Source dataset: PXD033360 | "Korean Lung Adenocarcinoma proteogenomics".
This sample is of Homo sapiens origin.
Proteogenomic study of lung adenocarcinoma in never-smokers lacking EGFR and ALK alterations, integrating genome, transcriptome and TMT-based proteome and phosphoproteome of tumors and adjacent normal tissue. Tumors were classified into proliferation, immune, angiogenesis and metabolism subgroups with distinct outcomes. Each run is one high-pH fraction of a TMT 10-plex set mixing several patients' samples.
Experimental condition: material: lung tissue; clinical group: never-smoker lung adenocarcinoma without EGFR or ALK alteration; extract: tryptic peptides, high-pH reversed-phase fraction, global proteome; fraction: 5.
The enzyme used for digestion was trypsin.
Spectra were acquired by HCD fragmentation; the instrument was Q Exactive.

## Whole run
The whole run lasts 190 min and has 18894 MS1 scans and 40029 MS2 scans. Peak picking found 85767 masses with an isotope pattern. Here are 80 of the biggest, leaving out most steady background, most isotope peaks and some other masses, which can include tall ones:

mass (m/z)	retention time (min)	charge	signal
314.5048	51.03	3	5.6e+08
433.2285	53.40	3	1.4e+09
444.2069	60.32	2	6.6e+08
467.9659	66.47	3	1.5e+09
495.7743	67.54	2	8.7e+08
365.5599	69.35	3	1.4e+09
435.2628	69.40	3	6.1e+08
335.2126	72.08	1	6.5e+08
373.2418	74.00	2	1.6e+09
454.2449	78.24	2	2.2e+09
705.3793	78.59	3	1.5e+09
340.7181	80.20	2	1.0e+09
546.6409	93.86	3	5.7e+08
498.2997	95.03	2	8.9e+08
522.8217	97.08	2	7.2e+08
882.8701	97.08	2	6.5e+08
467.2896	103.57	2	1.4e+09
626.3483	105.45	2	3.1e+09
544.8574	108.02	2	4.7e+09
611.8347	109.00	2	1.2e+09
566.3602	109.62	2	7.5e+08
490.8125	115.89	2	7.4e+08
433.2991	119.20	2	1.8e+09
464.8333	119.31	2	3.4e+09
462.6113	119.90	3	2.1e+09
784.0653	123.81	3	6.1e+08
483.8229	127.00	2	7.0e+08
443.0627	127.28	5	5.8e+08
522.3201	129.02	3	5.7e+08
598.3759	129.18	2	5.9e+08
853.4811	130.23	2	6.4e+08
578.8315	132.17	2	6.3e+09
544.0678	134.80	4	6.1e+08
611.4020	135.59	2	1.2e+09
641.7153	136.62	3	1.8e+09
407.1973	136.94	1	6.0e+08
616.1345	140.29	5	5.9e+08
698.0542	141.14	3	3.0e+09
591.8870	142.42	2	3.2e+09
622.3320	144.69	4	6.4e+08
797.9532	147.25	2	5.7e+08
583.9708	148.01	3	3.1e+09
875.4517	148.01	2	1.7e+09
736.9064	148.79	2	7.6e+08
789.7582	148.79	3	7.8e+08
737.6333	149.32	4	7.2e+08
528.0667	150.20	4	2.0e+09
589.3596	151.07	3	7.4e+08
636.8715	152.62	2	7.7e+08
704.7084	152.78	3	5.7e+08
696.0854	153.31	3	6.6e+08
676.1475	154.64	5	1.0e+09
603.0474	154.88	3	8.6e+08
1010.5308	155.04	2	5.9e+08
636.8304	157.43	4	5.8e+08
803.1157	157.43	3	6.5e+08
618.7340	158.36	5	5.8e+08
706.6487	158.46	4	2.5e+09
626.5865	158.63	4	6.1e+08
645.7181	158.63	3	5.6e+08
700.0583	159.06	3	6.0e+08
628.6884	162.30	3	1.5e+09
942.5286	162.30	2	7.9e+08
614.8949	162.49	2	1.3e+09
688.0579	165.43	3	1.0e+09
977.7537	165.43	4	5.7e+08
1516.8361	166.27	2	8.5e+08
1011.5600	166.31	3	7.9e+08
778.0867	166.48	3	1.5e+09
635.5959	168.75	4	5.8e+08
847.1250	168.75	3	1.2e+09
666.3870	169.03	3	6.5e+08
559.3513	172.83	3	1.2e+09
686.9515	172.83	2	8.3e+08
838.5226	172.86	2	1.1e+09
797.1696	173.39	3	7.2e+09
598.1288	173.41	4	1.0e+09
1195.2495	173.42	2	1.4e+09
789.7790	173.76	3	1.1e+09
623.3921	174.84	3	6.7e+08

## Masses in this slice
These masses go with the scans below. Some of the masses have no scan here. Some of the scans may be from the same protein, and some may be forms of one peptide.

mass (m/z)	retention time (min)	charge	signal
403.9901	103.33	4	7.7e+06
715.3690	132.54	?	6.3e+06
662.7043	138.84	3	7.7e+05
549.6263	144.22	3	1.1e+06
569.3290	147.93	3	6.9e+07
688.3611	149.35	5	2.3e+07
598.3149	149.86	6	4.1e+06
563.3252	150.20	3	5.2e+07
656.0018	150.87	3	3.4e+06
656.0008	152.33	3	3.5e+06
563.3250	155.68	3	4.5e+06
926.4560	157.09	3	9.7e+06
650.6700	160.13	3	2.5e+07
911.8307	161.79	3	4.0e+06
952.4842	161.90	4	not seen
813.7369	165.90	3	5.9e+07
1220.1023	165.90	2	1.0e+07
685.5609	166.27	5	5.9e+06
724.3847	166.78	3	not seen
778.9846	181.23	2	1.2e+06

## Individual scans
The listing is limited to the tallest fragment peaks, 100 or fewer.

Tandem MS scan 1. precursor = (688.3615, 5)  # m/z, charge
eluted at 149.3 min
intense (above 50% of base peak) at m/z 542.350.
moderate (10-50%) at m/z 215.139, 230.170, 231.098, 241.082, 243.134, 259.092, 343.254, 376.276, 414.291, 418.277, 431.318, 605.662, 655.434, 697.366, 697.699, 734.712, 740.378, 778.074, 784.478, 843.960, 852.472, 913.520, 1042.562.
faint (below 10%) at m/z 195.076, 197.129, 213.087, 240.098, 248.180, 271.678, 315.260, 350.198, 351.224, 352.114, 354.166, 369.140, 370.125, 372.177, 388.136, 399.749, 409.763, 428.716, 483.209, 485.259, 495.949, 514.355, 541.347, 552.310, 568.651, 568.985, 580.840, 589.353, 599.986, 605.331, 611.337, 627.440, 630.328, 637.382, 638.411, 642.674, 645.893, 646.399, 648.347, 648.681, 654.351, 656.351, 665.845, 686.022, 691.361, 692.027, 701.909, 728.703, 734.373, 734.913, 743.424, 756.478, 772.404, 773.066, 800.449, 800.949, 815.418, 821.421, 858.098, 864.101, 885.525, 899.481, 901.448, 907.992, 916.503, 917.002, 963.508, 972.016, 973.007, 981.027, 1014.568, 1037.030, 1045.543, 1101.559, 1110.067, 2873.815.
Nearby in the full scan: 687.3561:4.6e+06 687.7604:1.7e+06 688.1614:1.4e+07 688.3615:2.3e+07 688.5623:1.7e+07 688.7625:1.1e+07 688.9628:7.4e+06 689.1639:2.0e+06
What it could be:
* [+229.1629]-IAQLEEELEEEQSNM[+15.9949]ELLNDRFRK[+229.1629] 0.90
Peak annotations: 230.170 [cleaved tag] | 315.260 [a1] | 343.254 [b1] | 354.166 [internal-LEE-H2O] | 370.125 [internal-EEE-H2O] | 372.177 [internal-LEE] | 376.276 [y1] | 388.136 [internal-EEE] | 409.763 [y4-NH3 2+] | 414.291 [b2] | 418.277 [y4 2+] | 514.355 [a3] | 542.350 [b3] | 580.840 [y7-NH3 2+] | 589.353 [y7 2+] | 627.440 [a4] | 637.382 [y8-NH3 2+] | 638.411 [b4-NH3] | 645.893 [y8 2+] | 646.399 [y8 2+ M+1] | 655.434 [b4] | 701.909 [y9-NH3 2+] | 756.478 [a5] | 784.478 [b5] | 885.525 [a6] | 913.520 [b6] | 1014.568 [a7] | 1042.562 [b7]

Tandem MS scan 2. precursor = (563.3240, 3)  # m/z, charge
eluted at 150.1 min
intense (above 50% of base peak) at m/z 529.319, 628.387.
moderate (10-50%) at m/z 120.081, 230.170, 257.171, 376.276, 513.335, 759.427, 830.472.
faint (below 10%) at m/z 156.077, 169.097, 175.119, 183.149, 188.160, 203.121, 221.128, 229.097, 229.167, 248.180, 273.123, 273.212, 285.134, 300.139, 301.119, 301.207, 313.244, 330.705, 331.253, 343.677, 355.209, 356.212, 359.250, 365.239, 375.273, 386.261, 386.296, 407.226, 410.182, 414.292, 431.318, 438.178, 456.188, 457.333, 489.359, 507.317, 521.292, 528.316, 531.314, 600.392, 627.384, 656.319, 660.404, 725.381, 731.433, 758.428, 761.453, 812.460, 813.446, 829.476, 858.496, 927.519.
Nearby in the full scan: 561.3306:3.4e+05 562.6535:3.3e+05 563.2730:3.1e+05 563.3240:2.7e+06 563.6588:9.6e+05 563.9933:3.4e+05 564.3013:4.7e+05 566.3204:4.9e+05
What it could be:
* [+229.1629]-ALDVMVS[-18.0106]TFHK[+229.1629] 0.90
Peak annotations: 120.081 [F immonium] | 169.097 [internal-VS[-18.0106]] | 230.170 [cleaved tag] | 257.171 [y2 2+] | 273.212 [a1] | 285.134 [internal-FH] | 300.139 [internal-MVS[-18.0106]] | 301.207 [b1] | 330.705 [y3 2+] | 359.250 [y1-NH3] | 376.276 [y1] | 386.296 [a2] | 407.226 [y5-NH3 2+] | 414.292 [b2] | 513.335 [y2] | 529.319 [b3] | 600.392 [a4] | 628.387 [b4] | 660.404 [y3] | 731.433 [a5] | 759.427 [b5] | 761.453 [y4] | 812.460 [y5-H2O] | 813.446 [y5-NH3] | 830.472 [y5] | 858.496 [b6] | 927.519 [b7]

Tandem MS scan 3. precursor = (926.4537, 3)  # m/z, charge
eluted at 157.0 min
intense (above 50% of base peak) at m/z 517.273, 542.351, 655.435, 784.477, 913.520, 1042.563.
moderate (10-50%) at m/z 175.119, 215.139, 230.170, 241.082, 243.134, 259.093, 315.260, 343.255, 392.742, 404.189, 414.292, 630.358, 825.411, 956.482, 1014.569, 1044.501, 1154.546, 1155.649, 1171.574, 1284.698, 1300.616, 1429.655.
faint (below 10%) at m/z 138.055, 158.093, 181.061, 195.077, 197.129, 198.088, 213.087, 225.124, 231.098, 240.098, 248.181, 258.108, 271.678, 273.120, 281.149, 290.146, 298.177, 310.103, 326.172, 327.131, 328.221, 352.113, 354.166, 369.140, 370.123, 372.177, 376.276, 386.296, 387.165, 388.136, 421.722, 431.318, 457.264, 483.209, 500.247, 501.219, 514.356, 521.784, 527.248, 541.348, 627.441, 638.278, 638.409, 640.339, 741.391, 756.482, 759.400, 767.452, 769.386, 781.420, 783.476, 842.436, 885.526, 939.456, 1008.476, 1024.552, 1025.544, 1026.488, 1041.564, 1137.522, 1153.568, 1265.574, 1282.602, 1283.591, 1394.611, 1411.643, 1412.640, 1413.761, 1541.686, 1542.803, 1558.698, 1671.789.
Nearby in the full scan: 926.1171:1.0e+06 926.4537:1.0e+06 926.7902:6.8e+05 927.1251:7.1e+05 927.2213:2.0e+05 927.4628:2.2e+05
Relative to scan 1, the neutral mass is about 660.43 Da lighter. Shared peaks include scan 1's b1, b2, b3, b4, b5, b6 and b7.
What it could be:
* [+229.1629]-IAQLEEELEEEQSNM[+15.9949]ELLNDR 0.99
Peak annotations: 158.093 [y1-NH3] | 175.119 [y1] | 215.139 [internal-LE-CO] | 225.124 [internal-LE-H2O] | 230.170 [cleaved tag] | 231.098 [internal-EE-CO] | 240.098 [internal-EQ-H2O] | 241.082 [internal-EE-H2O] | 243.134 [internal-LE] | 258.108 [internal-EQ] | 259.093 [internal-EE] | 273.120 [y2-NH3] | 290.146 [y2] | 315.260 [a1] | 343.255 [b1] | 354.166 [internal-LEE-H2O] | 370.123 [internal-EEE-H2O] | 372.177 [internal-LEE] | 386.296 [a2] | 387.165 [y3-NH3] | 388.136 [internal-EEE] | 404.189 [y3] | 414.292 [b2] | 500.247 [y4-NH3] | 501.219 [internal-LEEE] | 514.356 [a3] | 517.273 [y4] | 542.351 [b3] | 627.441 [a4] | 630.358 [y5] | 638.409 [b4-NH3] | 655.435 [b4] | 741.391 [y6-H2O] | 756.482 [a5] | 759.400 [y6] | 767.452 [b5-NH3] | 784.477 [b5] | 842.436 [y7-CH4SO] | 885.526 [a6] | 913.520 [b6] | 956.482 [y8-CH4SO] | 1014.569 [a7] | 1024.552 [b7-H2O] | 1025.544 [b7-NH3] | 1042.563 [b7] | 1155.649 [b8] | 1171.574 [y10-CH4SO] | 1284.698 [b9] | 1300.616 [y11-CH4SO] | 1429.655 [y12-CH4SO] | 1558.698 [y13-CH4SO] | 1671.789 [y14-CH4SO]

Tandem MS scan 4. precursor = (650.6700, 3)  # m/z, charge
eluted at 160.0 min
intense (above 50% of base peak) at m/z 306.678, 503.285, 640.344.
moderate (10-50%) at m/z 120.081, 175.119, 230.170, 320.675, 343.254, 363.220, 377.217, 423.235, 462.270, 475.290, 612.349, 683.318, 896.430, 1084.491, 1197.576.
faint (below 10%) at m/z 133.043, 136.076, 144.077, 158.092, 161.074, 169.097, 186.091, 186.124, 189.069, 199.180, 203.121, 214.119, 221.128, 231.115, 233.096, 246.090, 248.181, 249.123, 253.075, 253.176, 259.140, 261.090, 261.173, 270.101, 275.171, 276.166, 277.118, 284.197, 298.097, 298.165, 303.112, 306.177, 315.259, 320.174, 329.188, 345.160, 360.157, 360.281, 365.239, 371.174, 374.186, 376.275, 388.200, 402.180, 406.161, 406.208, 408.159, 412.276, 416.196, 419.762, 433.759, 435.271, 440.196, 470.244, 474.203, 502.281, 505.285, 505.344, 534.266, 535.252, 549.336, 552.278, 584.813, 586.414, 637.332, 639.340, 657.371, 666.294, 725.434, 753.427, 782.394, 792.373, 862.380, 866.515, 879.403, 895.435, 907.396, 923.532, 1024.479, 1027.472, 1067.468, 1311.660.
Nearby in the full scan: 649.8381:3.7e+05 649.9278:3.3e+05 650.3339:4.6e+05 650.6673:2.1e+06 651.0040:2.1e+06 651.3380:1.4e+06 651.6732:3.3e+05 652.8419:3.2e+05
What it could be:
* [+229.1629]-LC[+57.0215]HLLGMNVMEFTR 0.99
Peak annotations: 120.081 [F immonium] | 133.043 [C(cam) immonium] | 158.092 [y1-NH3] | 161.074 [internal-GM-CO] | 175.119 [y1] | 186.124 [internal-NV-CO] | 189.069 [internal-GM] | 203.121 [internal-VM-CO] | 214.119 [internal-NV] | 221.128 [internal-FT-CO] | 230.170 [cleaved tag] | 231.115 [internal-VM] | 233.096 [internal-ME-CO] | 246.090 [internal-MN] | 249.123 [internal-FT] | 259.140 [y2-NH3] | 261.090 [internal-ME] | 270.101 [internal-C[+57.0215]H-CO] | 276.166 [y2] | 277.118 [internal-EF] | 284.197 [internal-LLG] | 298.097 [internal-C[+57.0215]H] | 303.112 [internal-GMN] | 315.259 [a1] | 320.675 [b3 2+] | 343.254 [b1] | 345.160 [internal-MNV] | 360.157 [internal-VME] | 377.217 [b4 2+] | 402.180 [internal-GMNV] | 406.208 [y3-NH3] | 408.159 [internal-MEF] | 416.196 [internal-LGMN] | 423.235 [y3] | 433.759 [b5 2+] | 462.270 [b6 2+] | 474.203 [internal-NVME] | 475.290 [a2] | 503.285 [b2] | 534.266 [y4-H2O] | 535.252 [y4-NH3] | 552.278 [y4] | 584.813 [b8 2+] | 612.349 [a3] | 640.344 [b3] | 666.294 [y5-NH3] | 683.318 [y5] | 725.434 [a4] | 753.427 [b4] | 782.394 [y6] | 866.515 [b5] | 879.403 [y7-NH3] | 896.430 [y7] | 923.532 [b6] | 1027.472 [y8] | 1067.468 [y9-NH3] | 1084.491 [y9] | 1197.576 [y10]

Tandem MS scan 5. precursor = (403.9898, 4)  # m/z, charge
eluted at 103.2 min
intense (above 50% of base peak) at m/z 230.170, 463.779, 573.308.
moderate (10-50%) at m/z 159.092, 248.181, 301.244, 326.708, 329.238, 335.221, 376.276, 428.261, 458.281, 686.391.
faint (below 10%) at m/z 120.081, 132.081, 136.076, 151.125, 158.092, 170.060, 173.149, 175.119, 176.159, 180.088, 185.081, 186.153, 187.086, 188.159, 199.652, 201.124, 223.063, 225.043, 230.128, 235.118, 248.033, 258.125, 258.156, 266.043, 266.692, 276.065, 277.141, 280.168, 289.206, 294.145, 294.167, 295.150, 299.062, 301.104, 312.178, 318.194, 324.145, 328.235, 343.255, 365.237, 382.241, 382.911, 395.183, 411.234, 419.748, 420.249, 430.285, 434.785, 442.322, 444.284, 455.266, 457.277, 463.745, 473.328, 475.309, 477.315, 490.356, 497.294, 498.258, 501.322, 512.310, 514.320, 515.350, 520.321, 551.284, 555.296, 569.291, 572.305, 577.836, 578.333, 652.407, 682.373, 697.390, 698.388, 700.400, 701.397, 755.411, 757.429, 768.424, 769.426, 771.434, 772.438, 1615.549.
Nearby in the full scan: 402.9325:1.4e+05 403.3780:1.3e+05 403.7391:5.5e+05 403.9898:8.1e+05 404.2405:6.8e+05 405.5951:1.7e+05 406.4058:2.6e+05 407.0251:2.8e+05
What it could be:
* [+229.1629]-VEDLAWHRK[+229.1629] with an M+1 precursor 0.99
Peak annotations: 159.092 [W immonium] | 230.128 [internal-AW-CO] | 230.170 [cleaved tag] | 258.125 [internal-AW] | 266.692 [y2 2+] | 294.167 [internal-HR] | 301.244 [a1] | 324.145 [internal-WH] | 326.708 [y3-NH3 2+] | 329.238 [b1] | 335.221 [y3 2+] | 376.276 [y1] | 395.183 [internal-AWH] | 419.748 [y4-NH3 2+] | 420.249 [y4-NH3 2+ M+1] | 428.261 [y4 2+] | 430.285 [a2] | 455.266 [y5-NH3 2+] | 458.281 [b2] | 463.779 [y5 2+] | 515.350 [y2-NH3] | 520.321 [y6 2+] | 551.284 [internal-AWHR] | 555.296 [b3-H2O] | 573.308 [b3] | 577.836 [y7 2+] | 578.333 [y7 2+ M+1] | 652.407 [y3-NH3] | 686.391 [b4] | 757.429 [b5]

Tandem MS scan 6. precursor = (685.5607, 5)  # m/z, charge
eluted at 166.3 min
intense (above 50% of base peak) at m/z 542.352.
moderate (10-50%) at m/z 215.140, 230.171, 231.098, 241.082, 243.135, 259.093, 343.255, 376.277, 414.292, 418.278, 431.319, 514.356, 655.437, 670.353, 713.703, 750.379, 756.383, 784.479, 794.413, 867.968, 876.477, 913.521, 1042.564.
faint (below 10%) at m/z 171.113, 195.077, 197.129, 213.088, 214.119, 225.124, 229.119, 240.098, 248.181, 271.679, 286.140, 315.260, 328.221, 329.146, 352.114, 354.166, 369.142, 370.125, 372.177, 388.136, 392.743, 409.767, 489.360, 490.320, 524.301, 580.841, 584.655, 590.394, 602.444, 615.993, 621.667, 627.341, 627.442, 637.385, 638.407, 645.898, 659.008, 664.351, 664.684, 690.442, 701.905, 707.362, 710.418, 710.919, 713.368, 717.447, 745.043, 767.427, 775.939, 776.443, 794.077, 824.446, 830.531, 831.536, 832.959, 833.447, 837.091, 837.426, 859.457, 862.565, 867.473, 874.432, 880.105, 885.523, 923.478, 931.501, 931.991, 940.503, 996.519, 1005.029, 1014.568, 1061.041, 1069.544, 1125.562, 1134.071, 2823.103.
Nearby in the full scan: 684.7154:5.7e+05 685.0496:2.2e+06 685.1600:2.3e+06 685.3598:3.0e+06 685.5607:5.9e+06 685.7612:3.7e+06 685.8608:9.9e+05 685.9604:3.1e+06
What it could be:
* [+229.1629]-IAQLEEELEEEQSNMELLNDRFRK[+229.1629] with an M+2 precursor 0.99
Peak annotations: 215.140 [internal-LE-CO] | 225.124 [internal-LE-H2O] | 230.171 [cleaved tag] | 231.098 [internal-EE-CO] | 241.082 [internal-EE-H2O] | 243.135 [internal-LE] | 259.093 [internal-EE] | 315.260 [a1] | 343.255 [b1] | 354.166 [internal-LEE-H2O] | 370.125 [internal-EEE-H2O] | 372.177 [internal-LEE] | 376.277 [y1] | 388.136 [internal-EEE] | 409.767 [y4-NH3 2+] | 414.292 [b2] | 418.278 [y4 2+] | 514.356 [a3] | 524.301 [y6-NH3 2+] | 542.352 [b3] | 580.841 [y7-NH3 2+] | 584.655 [y12 3+] | 627.341 [y13 3+] | 627.442 [a4] | 637.385 [y8-NH3 2+] | 638.407 [b4-NH3] | 645.898 [y8 2+] | 655.437 [b4] | 670.353 [y14 3+] | 701.905 [y9-NH3 2+] | 710.418 [y9 2+] | 710.919 [y9 2+ M+1] | 713.368 [y15 3+] | 713.703 [y15 3+ M+1] | 756.383 [y16 3+] | 767.427 [y10-NH3 2+] | 775.939 [y10 2+] | 776.443 [y10 2+ M+1] | 784.479 [b5] | 794.077 [y17 3+] | 794.413 [y17 3+ M+1] | 824.446 [y11-NH3 2+] | 832.959 [y11 2+] | 837.091 [y18 3+] | 837.426 [y18 3+ M+1] | 867.473 [y12-H2O 2+] | 867.968 [y12-NH3 2+] | 876.477 [y12 2+] | 880.105 [y19 3+] | 885.523 [a6] | 913.521 [b6] | 931.501 [y13-H2O 2+] | 931.991 [y13-NH3 2+] | 940.503 [y13 2+] | 996.519 [y14-NH3 2+] | 1005.029 [y14 2+] | 1014.568 [a7] | 1042.564 [b7] | 1061.041 [y15-NH3 2+] | 1069.544 [y15 2+] | 1125.562 [y16-NH3 2+] | 1134.071 [y16 2+]

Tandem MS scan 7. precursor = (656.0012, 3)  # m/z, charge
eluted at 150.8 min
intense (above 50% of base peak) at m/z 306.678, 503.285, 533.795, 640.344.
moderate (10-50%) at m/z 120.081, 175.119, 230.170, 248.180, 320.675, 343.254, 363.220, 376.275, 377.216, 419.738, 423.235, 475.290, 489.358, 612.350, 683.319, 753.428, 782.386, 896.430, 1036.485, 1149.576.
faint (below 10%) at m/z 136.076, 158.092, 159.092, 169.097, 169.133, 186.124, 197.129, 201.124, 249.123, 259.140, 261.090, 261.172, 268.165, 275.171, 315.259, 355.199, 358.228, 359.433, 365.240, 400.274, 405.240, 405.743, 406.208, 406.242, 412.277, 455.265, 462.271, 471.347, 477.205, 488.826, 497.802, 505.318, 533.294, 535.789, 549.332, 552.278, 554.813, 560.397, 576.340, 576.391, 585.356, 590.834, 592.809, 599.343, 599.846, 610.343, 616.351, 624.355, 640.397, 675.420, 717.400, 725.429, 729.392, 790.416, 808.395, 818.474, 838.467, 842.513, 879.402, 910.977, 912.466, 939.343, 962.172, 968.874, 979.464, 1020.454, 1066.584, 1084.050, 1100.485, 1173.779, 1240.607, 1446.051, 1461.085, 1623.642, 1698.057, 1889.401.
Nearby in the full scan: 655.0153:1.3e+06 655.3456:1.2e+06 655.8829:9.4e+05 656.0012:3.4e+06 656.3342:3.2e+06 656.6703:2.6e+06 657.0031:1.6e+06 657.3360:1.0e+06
Compared with scan 4, the neutral mass is about 15.99 Da heavier. Recurring here: scan 4's b4 2+, b6 2+, y1, y3, y4, y5, y6 and y7. Moved by the same mass, divided by the ion's charge: scan 4's b8 2+ to 592.809, y9 to 1100.485.
What it could be:
* [+229.1629]-LC[+57.0215]HLLGM[+15.9949]NVMEFTR 0.99
Peak annotations: 120.081 [F immonium] | 158.092 [y1-NH3] | 175.119 [y1] | 230.170 [cleaved tag] | 249.123 [internal-FT] | 259.140 [y2-NH3] | 261.090 [internal-ME] | 315.259 [a1] | 320.675 [b3 2+] | 343.254 [b1] | 377.216 [b4 2+] | 406.208 [y3-NH3] | 423.235 [y3] | 462.271 [b6 2+] | 475.290 [a2] | 503.285 [b2] | 535.789 [b7 2+] | 552.278 [y4] | 592.809 [b8 2+] | 612.350 [a3] | 640.344 [b3] | 683.319 [y5] | 725.429 [a4] | 753.428 [b4] | 782.386 [y6] | 879.402 [y7-NH3] | 896.430 [y7] | 979.464 [y8-CH4SO] | 1036.485 [y9-CH4SO] | 1100.485 [y9] | 1149.576 [y10-CH4SO]

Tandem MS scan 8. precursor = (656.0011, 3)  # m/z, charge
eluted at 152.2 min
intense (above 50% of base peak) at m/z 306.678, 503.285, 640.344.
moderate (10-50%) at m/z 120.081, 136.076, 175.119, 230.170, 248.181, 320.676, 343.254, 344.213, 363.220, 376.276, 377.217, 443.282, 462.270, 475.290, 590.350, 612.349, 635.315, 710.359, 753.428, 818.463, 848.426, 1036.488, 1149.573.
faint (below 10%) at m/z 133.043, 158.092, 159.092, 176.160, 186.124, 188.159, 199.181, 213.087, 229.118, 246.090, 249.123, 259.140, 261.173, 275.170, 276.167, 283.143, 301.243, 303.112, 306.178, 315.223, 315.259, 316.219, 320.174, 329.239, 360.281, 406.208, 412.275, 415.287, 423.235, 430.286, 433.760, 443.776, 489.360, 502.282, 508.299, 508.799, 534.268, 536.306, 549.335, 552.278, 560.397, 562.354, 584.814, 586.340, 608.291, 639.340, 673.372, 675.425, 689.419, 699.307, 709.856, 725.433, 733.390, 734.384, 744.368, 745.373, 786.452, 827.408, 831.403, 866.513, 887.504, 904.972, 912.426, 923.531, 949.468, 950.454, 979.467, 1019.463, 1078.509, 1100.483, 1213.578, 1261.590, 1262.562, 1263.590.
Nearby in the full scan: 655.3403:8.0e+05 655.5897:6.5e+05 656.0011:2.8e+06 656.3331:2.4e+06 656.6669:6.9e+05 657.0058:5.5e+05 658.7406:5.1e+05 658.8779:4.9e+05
Same precursor as scan 7. A modification may sit on another residue here, which would move the fragments between the two sites. The peaks in common include scan 7's b3 2+, b4, b4 2+, b6 2+, y1, y3, y4 and y9.
What it could be:
* [+229.1629]-LC[+57.0215]HLLGMNVM[+15.9949]EFTR 0.99
Peak annotations: 120.081 [F immonium] | 133.043 [C(cam) immonium] | 158.092 [y1-NH3] | 175.119 [y1] | 230.170 [cleaved tag] | 246.090 [internal-MN] | 249.123 [internal-FT] | 259.140 [y2-NH3] | 276.167 [y2] | 303.112 [internal-GMN] | 315.259 [a1] | 320.676 [b3 2+] | 343.254 [b1] | 377.217 [b4 2+] | 406.208 [y3-NH3] | 423.235 [y3] | 433.760 [b5 2+] | 462.270 [b6 2+] | 475.290 [a2] | 503.285 [b2] | 534.268 [y4-H2O] | 552.278 [y4] | 584.814 [b8 2+] | 612.349 [a3] | 635.315 [y5-CH4SO] | 640.344 [b3] | 699.307 [y5] | 725.433 [a4] | 734.384 [y6-CH4SO] | 753.428 [b4] | 848.426 [y7-CH4SO] | 866.513 [b5] | 912.426 [y7] | 923.531 [b6] | 979.467 [y8-CH4SO] | 1036.488 [y9-CH4SO] | 1100.483 [y9] | 1149.573 [y10-CH4SO] | 1213.578 [y10]

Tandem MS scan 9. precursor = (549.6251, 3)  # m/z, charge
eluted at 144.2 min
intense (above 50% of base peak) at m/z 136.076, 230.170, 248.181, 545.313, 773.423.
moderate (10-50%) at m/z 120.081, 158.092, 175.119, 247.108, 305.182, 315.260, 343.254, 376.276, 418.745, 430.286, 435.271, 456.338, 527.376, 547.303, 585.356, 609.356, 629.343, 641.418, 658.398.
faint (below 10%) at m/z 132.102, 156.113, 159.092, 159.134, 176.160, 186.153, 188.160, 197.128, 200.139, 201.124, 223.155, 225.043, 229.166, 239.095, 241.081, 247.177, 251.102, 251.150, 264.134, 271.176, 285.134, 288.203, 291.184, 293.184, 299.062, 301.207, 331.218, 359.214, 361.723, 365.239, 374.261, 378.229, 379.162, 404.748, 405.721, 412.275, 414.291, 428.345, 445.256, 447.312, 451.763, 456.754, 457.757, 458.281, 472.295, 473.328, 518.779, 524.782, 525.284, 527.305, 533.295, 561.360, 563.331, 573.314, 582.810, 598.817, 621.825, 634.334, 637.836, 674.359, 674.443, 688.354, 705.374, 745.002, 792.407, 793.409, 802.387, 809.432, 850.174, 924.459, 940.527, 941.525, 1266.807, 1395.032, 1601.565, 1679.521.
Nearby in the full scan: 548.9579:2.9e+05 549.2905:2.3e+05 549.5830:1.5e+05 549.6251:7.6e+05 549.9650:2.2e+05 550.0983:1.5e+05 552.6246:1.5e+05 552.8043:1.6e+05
What it could be:
* [+229.1629]-LSDLDYM[+15.9949]QFIR with an M+1 precursor 0.90
Peak annotations: 120.081 [F immonium] | 136.076 [Y immonium] | 158.092 [y1-NH3] | 175.119 [y1] | 230.170 [cleaved tag] | 271.176 [y2-NH3] | 288.203 [y2] | 315.260 [a1] | 343.254 [b1] | 412.275 [b2-H2O] | 430.286 [b2] | 435.271 [y3] | 527.305 [b3-H2O] | 545.313 [b3] | 563.331 [y4] | 658.398 [b4] | 773.423 [b5] | 809.432 [y6-CH4SO] | 924.459 [y7-CH4SO]

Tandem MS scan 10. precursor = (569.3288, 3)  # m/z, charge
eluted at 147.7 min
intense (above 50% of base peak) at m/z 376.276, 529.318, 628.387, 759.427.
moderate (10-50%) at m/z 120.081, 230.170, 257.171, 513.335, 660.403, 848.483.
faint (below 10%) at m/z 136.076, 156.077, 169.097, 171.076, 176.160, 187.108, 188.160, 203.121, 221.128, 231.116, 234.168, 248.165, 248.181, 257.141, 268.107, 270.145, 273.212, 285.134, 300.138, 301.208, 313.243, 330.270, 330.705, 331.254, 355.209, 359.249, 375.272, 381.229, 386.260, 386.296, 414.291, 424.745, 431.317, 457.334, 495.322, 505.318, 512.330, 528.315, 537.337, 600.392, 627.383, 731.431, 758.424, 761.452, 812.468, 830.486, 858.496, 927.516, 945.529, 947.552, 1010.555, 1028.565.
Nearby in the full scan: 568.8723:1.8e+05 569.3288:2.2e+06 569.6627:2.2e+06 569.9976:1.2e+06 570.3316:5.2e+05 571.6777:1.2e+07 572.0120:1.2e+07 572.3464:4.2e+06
Against scan 2, the neutral mass is about 18.01 Da heavier. Recurring here: scan 2's b5, b6, y1, y2, y2 2+, y3, y3 2+ and y4. Moved by the same mass: scan 2's b7 to 945.529, y5 to 848.483.
What it could be:
* [+229.1629]-ALDVMVSTFHK[+229.1629] 0.99
Peak annotations: 120.081 [F immonium] | 169.097 [internal-VS-H2O] | 187.108 [internal-VS] | 203.121 [internal-VM-CO] | 230.170 [cleaved tag] | 231.116 [internal-VM] | 257.141 [internal-FH-CO] | 257.171 [y2 2+] | 273.212 [a1] | 285.134 [internal-FH] | 301.208 [b1] | 330.705 [y3 2+] | 359.249 [y1-NH3] | 376.276 [y1] | 381.229 [y4 2+] | 386.296 [a2] | 414.291 [b2] | 424.745 [y5 2+] | 495.322 [y2-H2O] | 513.335 [y2] | 529.318 [b3] | 600.392 [a4] | 628.387 [b4] | 660.403 [y3] | 731.431 [a5] | 759.427 [b5] | 761.452 [y4] | 848.483 [y5] | 858.496 [b6] | 927.516 [b7-H2O] | 945.529 [b7] | 947.552 [y6] | 1028.565 [b8-H2O]

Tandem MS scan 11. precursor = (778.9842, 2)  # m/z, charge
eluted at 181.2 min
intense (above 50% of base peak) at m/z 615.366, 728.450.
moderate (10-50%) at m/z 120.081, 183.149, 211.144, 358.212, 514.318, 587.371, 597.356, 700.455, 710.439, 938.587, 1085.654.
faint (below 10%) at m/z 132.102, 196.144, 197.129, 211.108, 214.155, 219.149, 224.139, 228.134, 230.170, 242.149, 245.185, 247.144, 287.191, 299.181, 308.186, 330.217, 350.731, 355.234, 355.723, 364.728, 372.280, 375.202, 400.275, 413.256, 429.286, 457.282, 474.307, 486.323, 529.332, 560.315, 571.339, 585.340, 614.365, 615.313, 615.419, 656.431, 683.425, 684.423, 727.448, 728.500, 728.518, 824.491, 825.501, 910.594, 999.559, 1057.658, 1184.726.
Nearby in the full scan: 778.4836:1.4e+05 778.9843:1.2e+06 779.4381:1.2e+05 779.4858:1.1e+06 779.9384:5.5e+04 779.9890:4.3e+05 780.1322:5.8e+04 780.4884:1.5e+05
What it could be:
* [+229.1629]-GLNTIPLFVQLL 0.99
Peak annotations: 120.081 [F immonium] | 132.102 [y1] | 183.149 [internal-IP-CO] | 211.144 [internal-IP] | 214.155 [internal-QL-CO] | 219.149 [internal-FV-CO] | 228.134 [internal-LN] | 230.170 [cleaved tag] | 242.149 [internal-QL] | 245.185 [y2] | 247.144 [internal-FV] | 287.191 [b1] | 355.234 [y3-H2O] | 358.212 [internal-PLF] | 372.280 [a2] | 375.202 [internal-FVQ] | 400.275 [b2] | 457.282 [internal-PLFV] | 486.323 [a3] | 514.318 [b3] | 585.340 [internal-PLFVQ] | 587.371 [a4] | 597.356 [b4-H2O] | 615.366 [b4] | 700.455 [a5] | 710.439 [b5-H2O] | 728.450 [b5] | 825.501 [b6] | 910.594 [a7] | 938.587 [b7] | 1057.658 [a8] | 1085.654 [b8] | 1184.726 [b9]

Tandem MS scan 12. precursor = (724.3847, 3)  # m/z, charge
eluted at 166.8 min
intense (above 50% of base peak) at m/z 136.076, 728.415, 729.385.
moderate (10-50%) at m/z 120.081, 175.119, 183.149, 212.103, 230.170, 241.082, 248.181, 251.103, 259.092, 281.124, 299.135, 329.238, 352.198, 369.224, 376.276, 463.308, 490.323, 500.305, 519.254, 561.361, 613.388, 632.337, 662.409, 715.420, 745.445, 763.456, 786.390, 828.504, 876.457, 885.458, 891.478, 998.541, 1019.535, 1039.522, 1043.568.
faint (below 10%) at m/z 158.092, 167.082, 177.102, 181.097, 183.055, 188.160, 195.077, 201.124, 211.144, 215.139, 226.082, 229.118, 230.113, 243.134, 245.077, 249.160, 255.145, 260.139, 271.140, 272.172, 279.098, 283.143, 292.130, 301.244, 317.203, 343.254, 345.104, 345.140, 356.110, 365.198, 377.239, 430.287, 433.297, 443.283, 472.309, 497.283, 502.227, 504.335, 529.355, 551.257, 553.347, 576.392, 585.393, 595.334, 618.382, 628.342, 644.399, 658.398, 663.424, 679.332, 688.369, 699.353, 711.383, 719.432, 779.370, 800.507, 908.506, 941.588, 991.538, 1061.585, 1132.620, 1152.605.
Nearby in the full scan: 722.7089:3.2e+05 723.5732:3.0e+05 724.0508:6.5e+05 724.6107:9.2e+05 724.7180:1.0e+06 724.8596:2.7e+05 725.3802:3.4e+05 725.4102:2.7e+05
What it could be:
* [+229.1629]-VNGIDYQLYFPITQDR 0.99
Peak annotations: 120.081 [F immonium] | 136.076 [Y immonium] | 158.092 [y1-NH3] | 175.119 [y1] | 230.170 [cleaved tag] | 301.244 [a1] | 329.238 [b1] | 345.140 [internal-TQD] | 365.198 [y6 2+] | 443.283 [b2] | 472.309 [a3] | 500.305 [b3] | 502.227 [y4-NH3] | 519.254 [y4] | 585.393 [a4] | 613.388 [b4] | 632.337 [y5] | 711.383 [b5-NH3] | 728.415 [b5] | 729.385 [y6] | 876.457 [y7] | 891.478 [b6] | 991.538 [a7] | 1019.535 [b7] | 1039.522 [y8] | 1132.620 [b8] | 1152.605 [y9]

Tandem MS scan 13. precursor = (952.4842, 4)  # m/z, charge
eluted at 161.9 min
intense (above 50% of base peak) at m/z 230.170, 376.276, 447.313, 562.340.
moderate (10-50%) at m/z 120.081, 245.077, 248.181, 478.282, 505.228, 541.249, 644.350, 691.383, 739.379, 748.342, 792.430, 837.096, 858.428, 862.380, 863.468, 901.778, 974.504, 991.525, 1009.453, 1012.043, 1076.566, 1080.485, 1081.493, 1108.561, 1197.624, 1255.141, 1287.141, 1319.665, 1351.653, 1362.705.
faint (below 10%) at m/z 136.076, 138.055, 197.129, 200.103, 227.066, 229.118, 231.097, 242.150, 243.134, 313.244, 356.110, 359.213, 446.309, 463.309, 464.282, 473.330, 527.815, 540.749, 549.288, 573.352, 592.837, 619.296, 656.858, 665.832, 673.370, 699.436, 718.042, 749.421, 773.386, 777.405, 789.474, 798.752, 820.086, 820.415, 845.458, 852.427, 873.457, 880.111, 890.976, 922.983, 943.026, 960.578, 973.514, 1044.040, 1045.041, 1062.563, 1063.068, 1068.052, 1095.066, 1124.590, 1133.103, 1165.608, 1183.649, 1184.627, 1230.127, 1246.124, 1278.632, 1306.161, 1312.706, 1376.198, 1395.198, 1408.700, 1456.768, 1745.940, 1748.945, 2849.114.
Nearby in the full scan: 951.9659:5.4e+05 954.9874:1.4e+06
What it could be:
* [+229.1629]-RALEQQVEEM[+15.9949]RTQLEELEDELQATEDAK[+229.1629] with an M+1 precursor 0.99
Peak annotations: 200.103 [internal-QA] | 227.066 [internal-ED-H2O] | 229.118 [internal-VE] | 230.170 [cleaved tag] | 231.097 [internal-TE] | 242.150 [internal-QL] | 243.134 [internal-LE] | 245.077 [internal-ED] | 376.276 [y1] | 447.313 [y2] | 478.282 [b6 2+] | 527.815 [b7 2+] | 562.340 [y3] | 656.858 [b9 2+] | 665.832 [y10-H2O 2+] | 673.370 [y4-H2O] | 691.383 [y4] | 699.436 [b4] | 792.430 [y5] | 820.086 [b18 3+] | 820.415 [b18 3+ M+1] | 845.458 [y6-H2O] | 858.428 [b19 3+] | 863.468 [y6] | 922.983 [b13 2+] | 973.514 [y7-H2O] | 974.504 [y7-NH3] | 991.525 [y7] | 1044.040 [b15 2+] | 1108.561 [b16 2+] | 1278.632 [b19-NH3 2+] | 1287.141 [b19 2+] | 1312.706 [b9] | 1351.653 [b20 2+]

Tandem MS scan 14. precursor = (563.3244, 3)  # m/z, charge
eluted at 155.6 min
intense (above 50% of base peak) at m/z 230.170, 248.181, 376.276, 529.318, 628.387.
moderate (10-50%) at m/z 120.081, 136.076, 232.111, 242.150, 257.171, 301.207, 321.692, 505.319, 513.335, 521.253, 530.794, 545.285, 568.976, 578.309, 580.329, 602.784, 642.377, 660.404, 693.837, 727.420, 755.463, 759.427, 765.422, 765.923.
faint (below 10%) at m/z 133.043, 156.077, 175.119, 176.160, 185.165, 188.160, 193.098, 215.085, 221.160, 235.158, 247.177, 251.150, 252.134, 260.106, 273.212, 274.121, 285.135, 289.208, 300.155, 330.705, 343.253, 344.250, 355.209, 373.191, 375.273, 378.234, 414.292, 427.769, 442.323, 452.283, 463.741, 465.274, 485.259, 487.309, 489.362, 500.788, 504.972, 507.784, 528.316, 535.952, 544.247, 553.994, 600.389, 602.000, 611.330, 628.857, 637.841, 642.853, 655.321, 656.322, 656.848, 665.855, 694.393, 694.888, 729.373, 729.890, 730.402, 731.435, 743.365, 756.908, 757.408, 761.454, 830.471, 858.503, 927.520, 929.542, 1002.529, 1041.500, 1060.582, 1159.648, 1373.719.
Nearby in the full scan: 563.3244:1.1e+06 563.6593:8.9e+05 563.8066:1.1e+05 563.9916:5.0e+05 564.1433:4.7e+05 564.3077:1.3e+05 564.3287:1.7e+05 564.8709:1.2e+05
Same precursor as scan 2, but 6 min later. Shared peaks include that scan's b7, y1, y2, y2 2+, y3, y3 2+, y4 and y5.
What it could be:
* [+229.1629]-ALDVMVS[-18.0106]TFHK[+229.1629] 0.90
Peak annotations: 120.081 [F immonium] | 230.170 [cleaved tag] | 257.171 [y2 2+] | 273.212 [a1] | 285.135 [internal-FH] | 301.207 [b1] | 330.705 [y3 2+] | 376.276 [y1] | 414.292 [b2] | 465.274 [y6 2+] | 513.335 [y2] | 529.318 [b3] | 530.794 [y7 2+] | 580.329 [y8 2+] | 600.389 [a4] | 628.387 [b4] | 637.841 [y9 2+] | 656.848 [b10 2+] | 660.404 [y3] | 731.435 [a5] | 759.427 [b5] | 761.454 [y4] | 830.471 [y5] | 858.503 [b6] | 927.520 [b7] | 929.542 [y6] | 1060.582 [y7] | 1159.648 [y8]

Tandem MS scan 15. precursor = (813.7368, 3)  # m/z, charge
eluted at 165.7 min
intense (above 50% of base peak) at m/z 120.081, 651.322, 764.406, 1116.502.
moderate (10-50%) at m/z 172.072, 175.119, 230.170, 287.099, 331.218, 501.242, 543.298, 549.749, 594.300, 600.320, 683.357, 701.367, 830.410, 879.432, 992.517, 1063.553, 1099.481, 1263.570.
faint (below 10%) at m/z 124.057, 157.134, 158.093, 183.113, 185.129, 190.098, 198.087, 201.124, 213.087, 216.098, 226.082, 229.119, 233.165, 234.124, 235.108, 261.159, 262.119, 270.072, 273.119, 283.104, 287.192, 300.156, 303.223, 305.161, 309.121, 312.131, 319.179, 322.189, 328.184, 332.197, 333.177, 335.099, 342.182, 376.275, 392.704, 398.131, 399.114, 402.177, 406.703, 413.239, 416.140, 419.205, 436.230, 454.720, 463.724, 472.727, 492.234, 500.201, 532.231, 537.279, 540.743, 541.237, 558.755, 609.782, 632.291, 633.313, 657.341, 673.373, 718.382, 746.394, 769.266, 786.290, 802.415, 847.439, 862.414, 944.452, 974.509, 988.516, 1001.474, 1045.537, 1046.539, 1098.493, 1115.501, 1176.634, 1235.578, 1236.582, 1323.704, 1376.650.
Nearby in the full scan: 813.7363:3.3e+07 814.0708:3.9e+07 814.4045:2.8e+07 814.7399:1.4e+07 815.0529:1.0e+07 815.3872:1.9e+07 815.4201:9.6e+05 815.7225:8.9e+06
What it could be:
* [+229.1629]-TPDGTENGDFLALDLGGTNFR 0.99
Peak annotations: 120.081 [F immonium] | 157.134 [internal-LA-CO] | 158.093 [y1-NH3] | 172.072 [internal-NG] | 175.119 [y1] | 185.129 [internal-LA] | 198.087 [internal-TN-H2O] | 201.124 [internal-LD-CO] | 213.087 [internal-PD] | 216.098 [internal-TN] | 229.119 [internal-LD] | 230.170 [cleaved tag] | 233.165 [internal-FL-CO] | 234.124 [internal-NF-CO] | 261.159 [internal-FL] | 262.119 [internal-NF] | 273.119 [internal-GTN] | 287.099 [internal-NGD] | 300.156 [internal-ALD] | 303.223 [a1] | 305.161 [y2-NH3] | 322.189 [y2] | 331.218 [b1] | 332.197 [internal-FLA] | 413.239 [internal-LALD] | 416.140 [internal-ENGD] | 419.205 [y3-NH3] | 436.230 [y3] | 500.201 [internal-PDGTE] | 537.279 [y4] | 543.298 [b3] | 594.300 [y5] | 600.320 [b4] | 633.313 [y6-H2O] | 651.322 [y6] | 673.373 [a5] | 683.357 [b5-H2O] | 701.367 [b5] | 746.394 [y7-H2O] | 764.406 [y7] | 802.415 [a6] | 830.410 [b6] | 862.414 [y8-NH3] | 879.432 [y8] | 944.452 [b7] | 974.509 [y9-H2O] | 992.517 [y9] | 1001.474 [b8] | 1045.537 [y10-H2O] | 1063.553 [y10] | 1098.493 [b9-H2O] | 1099.481 [b9-NH3] | 1116.502 [b9] | 1176.634 [y11] | 1235.578 [a10] | 1236.582 [a10 M+1] | 1263.570 [b10] | 1323.704 [y12] | 1376.650 [b11]

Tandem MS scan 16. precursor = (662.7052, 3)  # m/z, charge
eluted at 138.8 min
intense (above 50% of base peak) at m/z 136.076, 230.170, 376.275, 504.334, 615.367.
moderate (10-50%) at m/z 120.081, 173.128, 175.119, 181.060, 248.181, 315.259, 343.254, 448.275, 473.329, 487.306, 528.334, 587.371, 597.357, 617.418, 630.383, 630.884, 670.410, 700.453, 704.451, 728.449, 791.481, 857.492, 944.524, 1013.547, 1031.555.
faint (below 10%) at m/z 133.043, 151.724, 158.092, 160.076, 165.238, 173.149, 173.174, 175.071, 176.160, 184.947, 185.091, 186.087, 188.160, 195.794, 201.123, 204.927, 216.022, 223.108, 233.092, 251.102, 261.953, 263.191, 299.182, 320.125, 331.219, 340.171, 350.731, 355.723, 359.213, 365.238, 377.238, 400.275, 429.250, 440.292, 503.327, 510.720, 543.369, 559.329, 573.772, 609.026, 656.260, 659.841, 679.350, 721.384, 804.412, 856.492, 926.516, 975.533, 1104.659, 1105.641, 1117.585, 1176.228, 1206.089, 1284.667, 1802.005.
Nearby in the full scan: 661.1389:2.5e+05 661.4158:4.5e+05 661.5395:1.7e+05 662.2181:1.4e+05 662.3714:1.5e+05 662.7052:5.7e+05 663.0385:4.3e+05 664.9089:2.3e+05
What it could be:
* [+229.1629]-LGQSIESSYSSIQK[+229.1629] with an M+1 precursor 0.99
Peak annotations: 136.076 [Y immonium] | 158.092 [internal-GQ-CO] | 173.128 [internal-SI-CO] | 175.071 [internal-SS] | 186.087 [internal-GQ] | 201.123 [internal-SI] | 223.108 [internal-SY-CO] | 230.170 [cleaved tag] | 233.092 [internal-SY-H2O] | 251.102 [internal-SY] | 315.259 [a1] | 343.254 [b1] | 376.275 [y1] | 400.275 [b2] | 487.306 [y2-NH3] | 504.334 [y2] | 528.334 [b3] | 587.371 [a4] | 597.357 [b4-H2O] | 615.367 [b4] | 617.418 [y3] | 700.453 [a5] | 704.451 [y4] | 728.449 [b5] | 791.481 [y5] | 857.492 [b6] | 926.516 [b7-H2O] | 944.524 [b7] | 1013.547 [b8-H2O] | 1031.555 [b8]

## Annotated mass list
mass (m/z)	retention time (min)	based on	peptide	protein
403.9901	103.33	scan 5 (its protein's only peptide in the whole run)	[+229.1629]-VEDLAWHRK[+229.1629] with an M+1 precursor	LMCD1 (rests on one peptide)
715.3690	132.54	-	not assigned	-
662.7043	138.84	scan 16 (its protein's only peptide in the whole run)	[+229.1629]-LGQSIESSYSSIQK[+229.1629] with an M+1 precursor	ANAPC4 (rests on one peptide)
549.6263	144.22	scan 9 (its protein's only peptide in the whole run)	[+229.1629]-LSDLDYM[+15.9949]QFIR with an M+1 precursor	MRPS9 (rests on one peptide)
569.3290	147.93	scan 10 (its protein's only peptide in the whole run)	[+229.1629]-ALDVMVSTFHK[+229.1629]	S100A4 (rests on one peptide)
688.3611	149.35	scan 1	[+229.1629]-IAQLEEELEEEQSNM[+15.9949]ELLNDRFRK[+229.1629]	MYH10
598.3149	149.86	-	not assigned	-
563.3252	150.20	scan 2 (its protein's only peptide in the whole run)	[+229.1629]-ALDVMVS[-18.0106]TFHK[+229.1629]	S100A4 (rests on one peptide)
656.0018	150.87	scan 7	[+229.1629]-LC[+57.0215]HLLGM[+15.9949]NVMEFTR	MYH10
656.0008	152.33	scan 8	[+229.1629]-LC[+57.0215]HLLGMNVM[+15.9949]EFTR	MYH10
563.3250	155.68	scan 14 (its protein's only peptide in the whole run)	[+229.1629]-ALDVMVS[-18.0106]TFHK[+229.1629]	S100A4 (rests on one peptide)
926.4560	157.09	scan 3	[+229.1629]-IAQLEEELEEEQSNM[+15.9949]ELLNDR	MYH10
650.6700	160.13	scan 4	[+229.1629]-LC[+57.0215]HLLGMNVMEFTR	MYH10
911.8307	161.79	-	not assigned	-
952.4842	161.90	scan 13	[+229.1629]-RALEQQVEEM[+15.9949]RTQLEELEDELQATEDAK[+229.1629] with an M+1 precursor	MYH10
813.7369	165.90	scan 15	[+229.1629]-TPDGTENGDFLALDLGGTNFR	HK1
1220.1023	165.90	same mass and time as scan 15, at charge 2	[+229.1629]-TPDGTENGDFLALDLGGTNFR	HK1
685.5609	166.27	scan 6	[+229.1629]-IAQLEEELEEEQSNMELLNDRFRK[+229.1629] with an M+2 precursor	MYH10
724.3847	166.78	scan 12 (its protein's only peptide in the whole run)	[+229.1629]-VNGIDYQLYFPITQDR	MRPS9 (rests on one peptide)
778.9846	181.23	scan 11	[+229.1629]-GLNTIPLFVQLL	CTNNB1

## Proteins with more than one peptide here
- Scans 1, 3, 4, 6, 7, 8 and 13: 4 peptides of Myosin-10 (MYH10, P35580). These scans cover residues 381-394, 1535-1562 and 1738-1761 of its 1976 residues.
- Scans 9 and 12: 2 peptides of Small ribosomal subunit protein uS9m (MRPS9, P82933). These scans cover residues 213-223 and 295-310 of its 396 residues.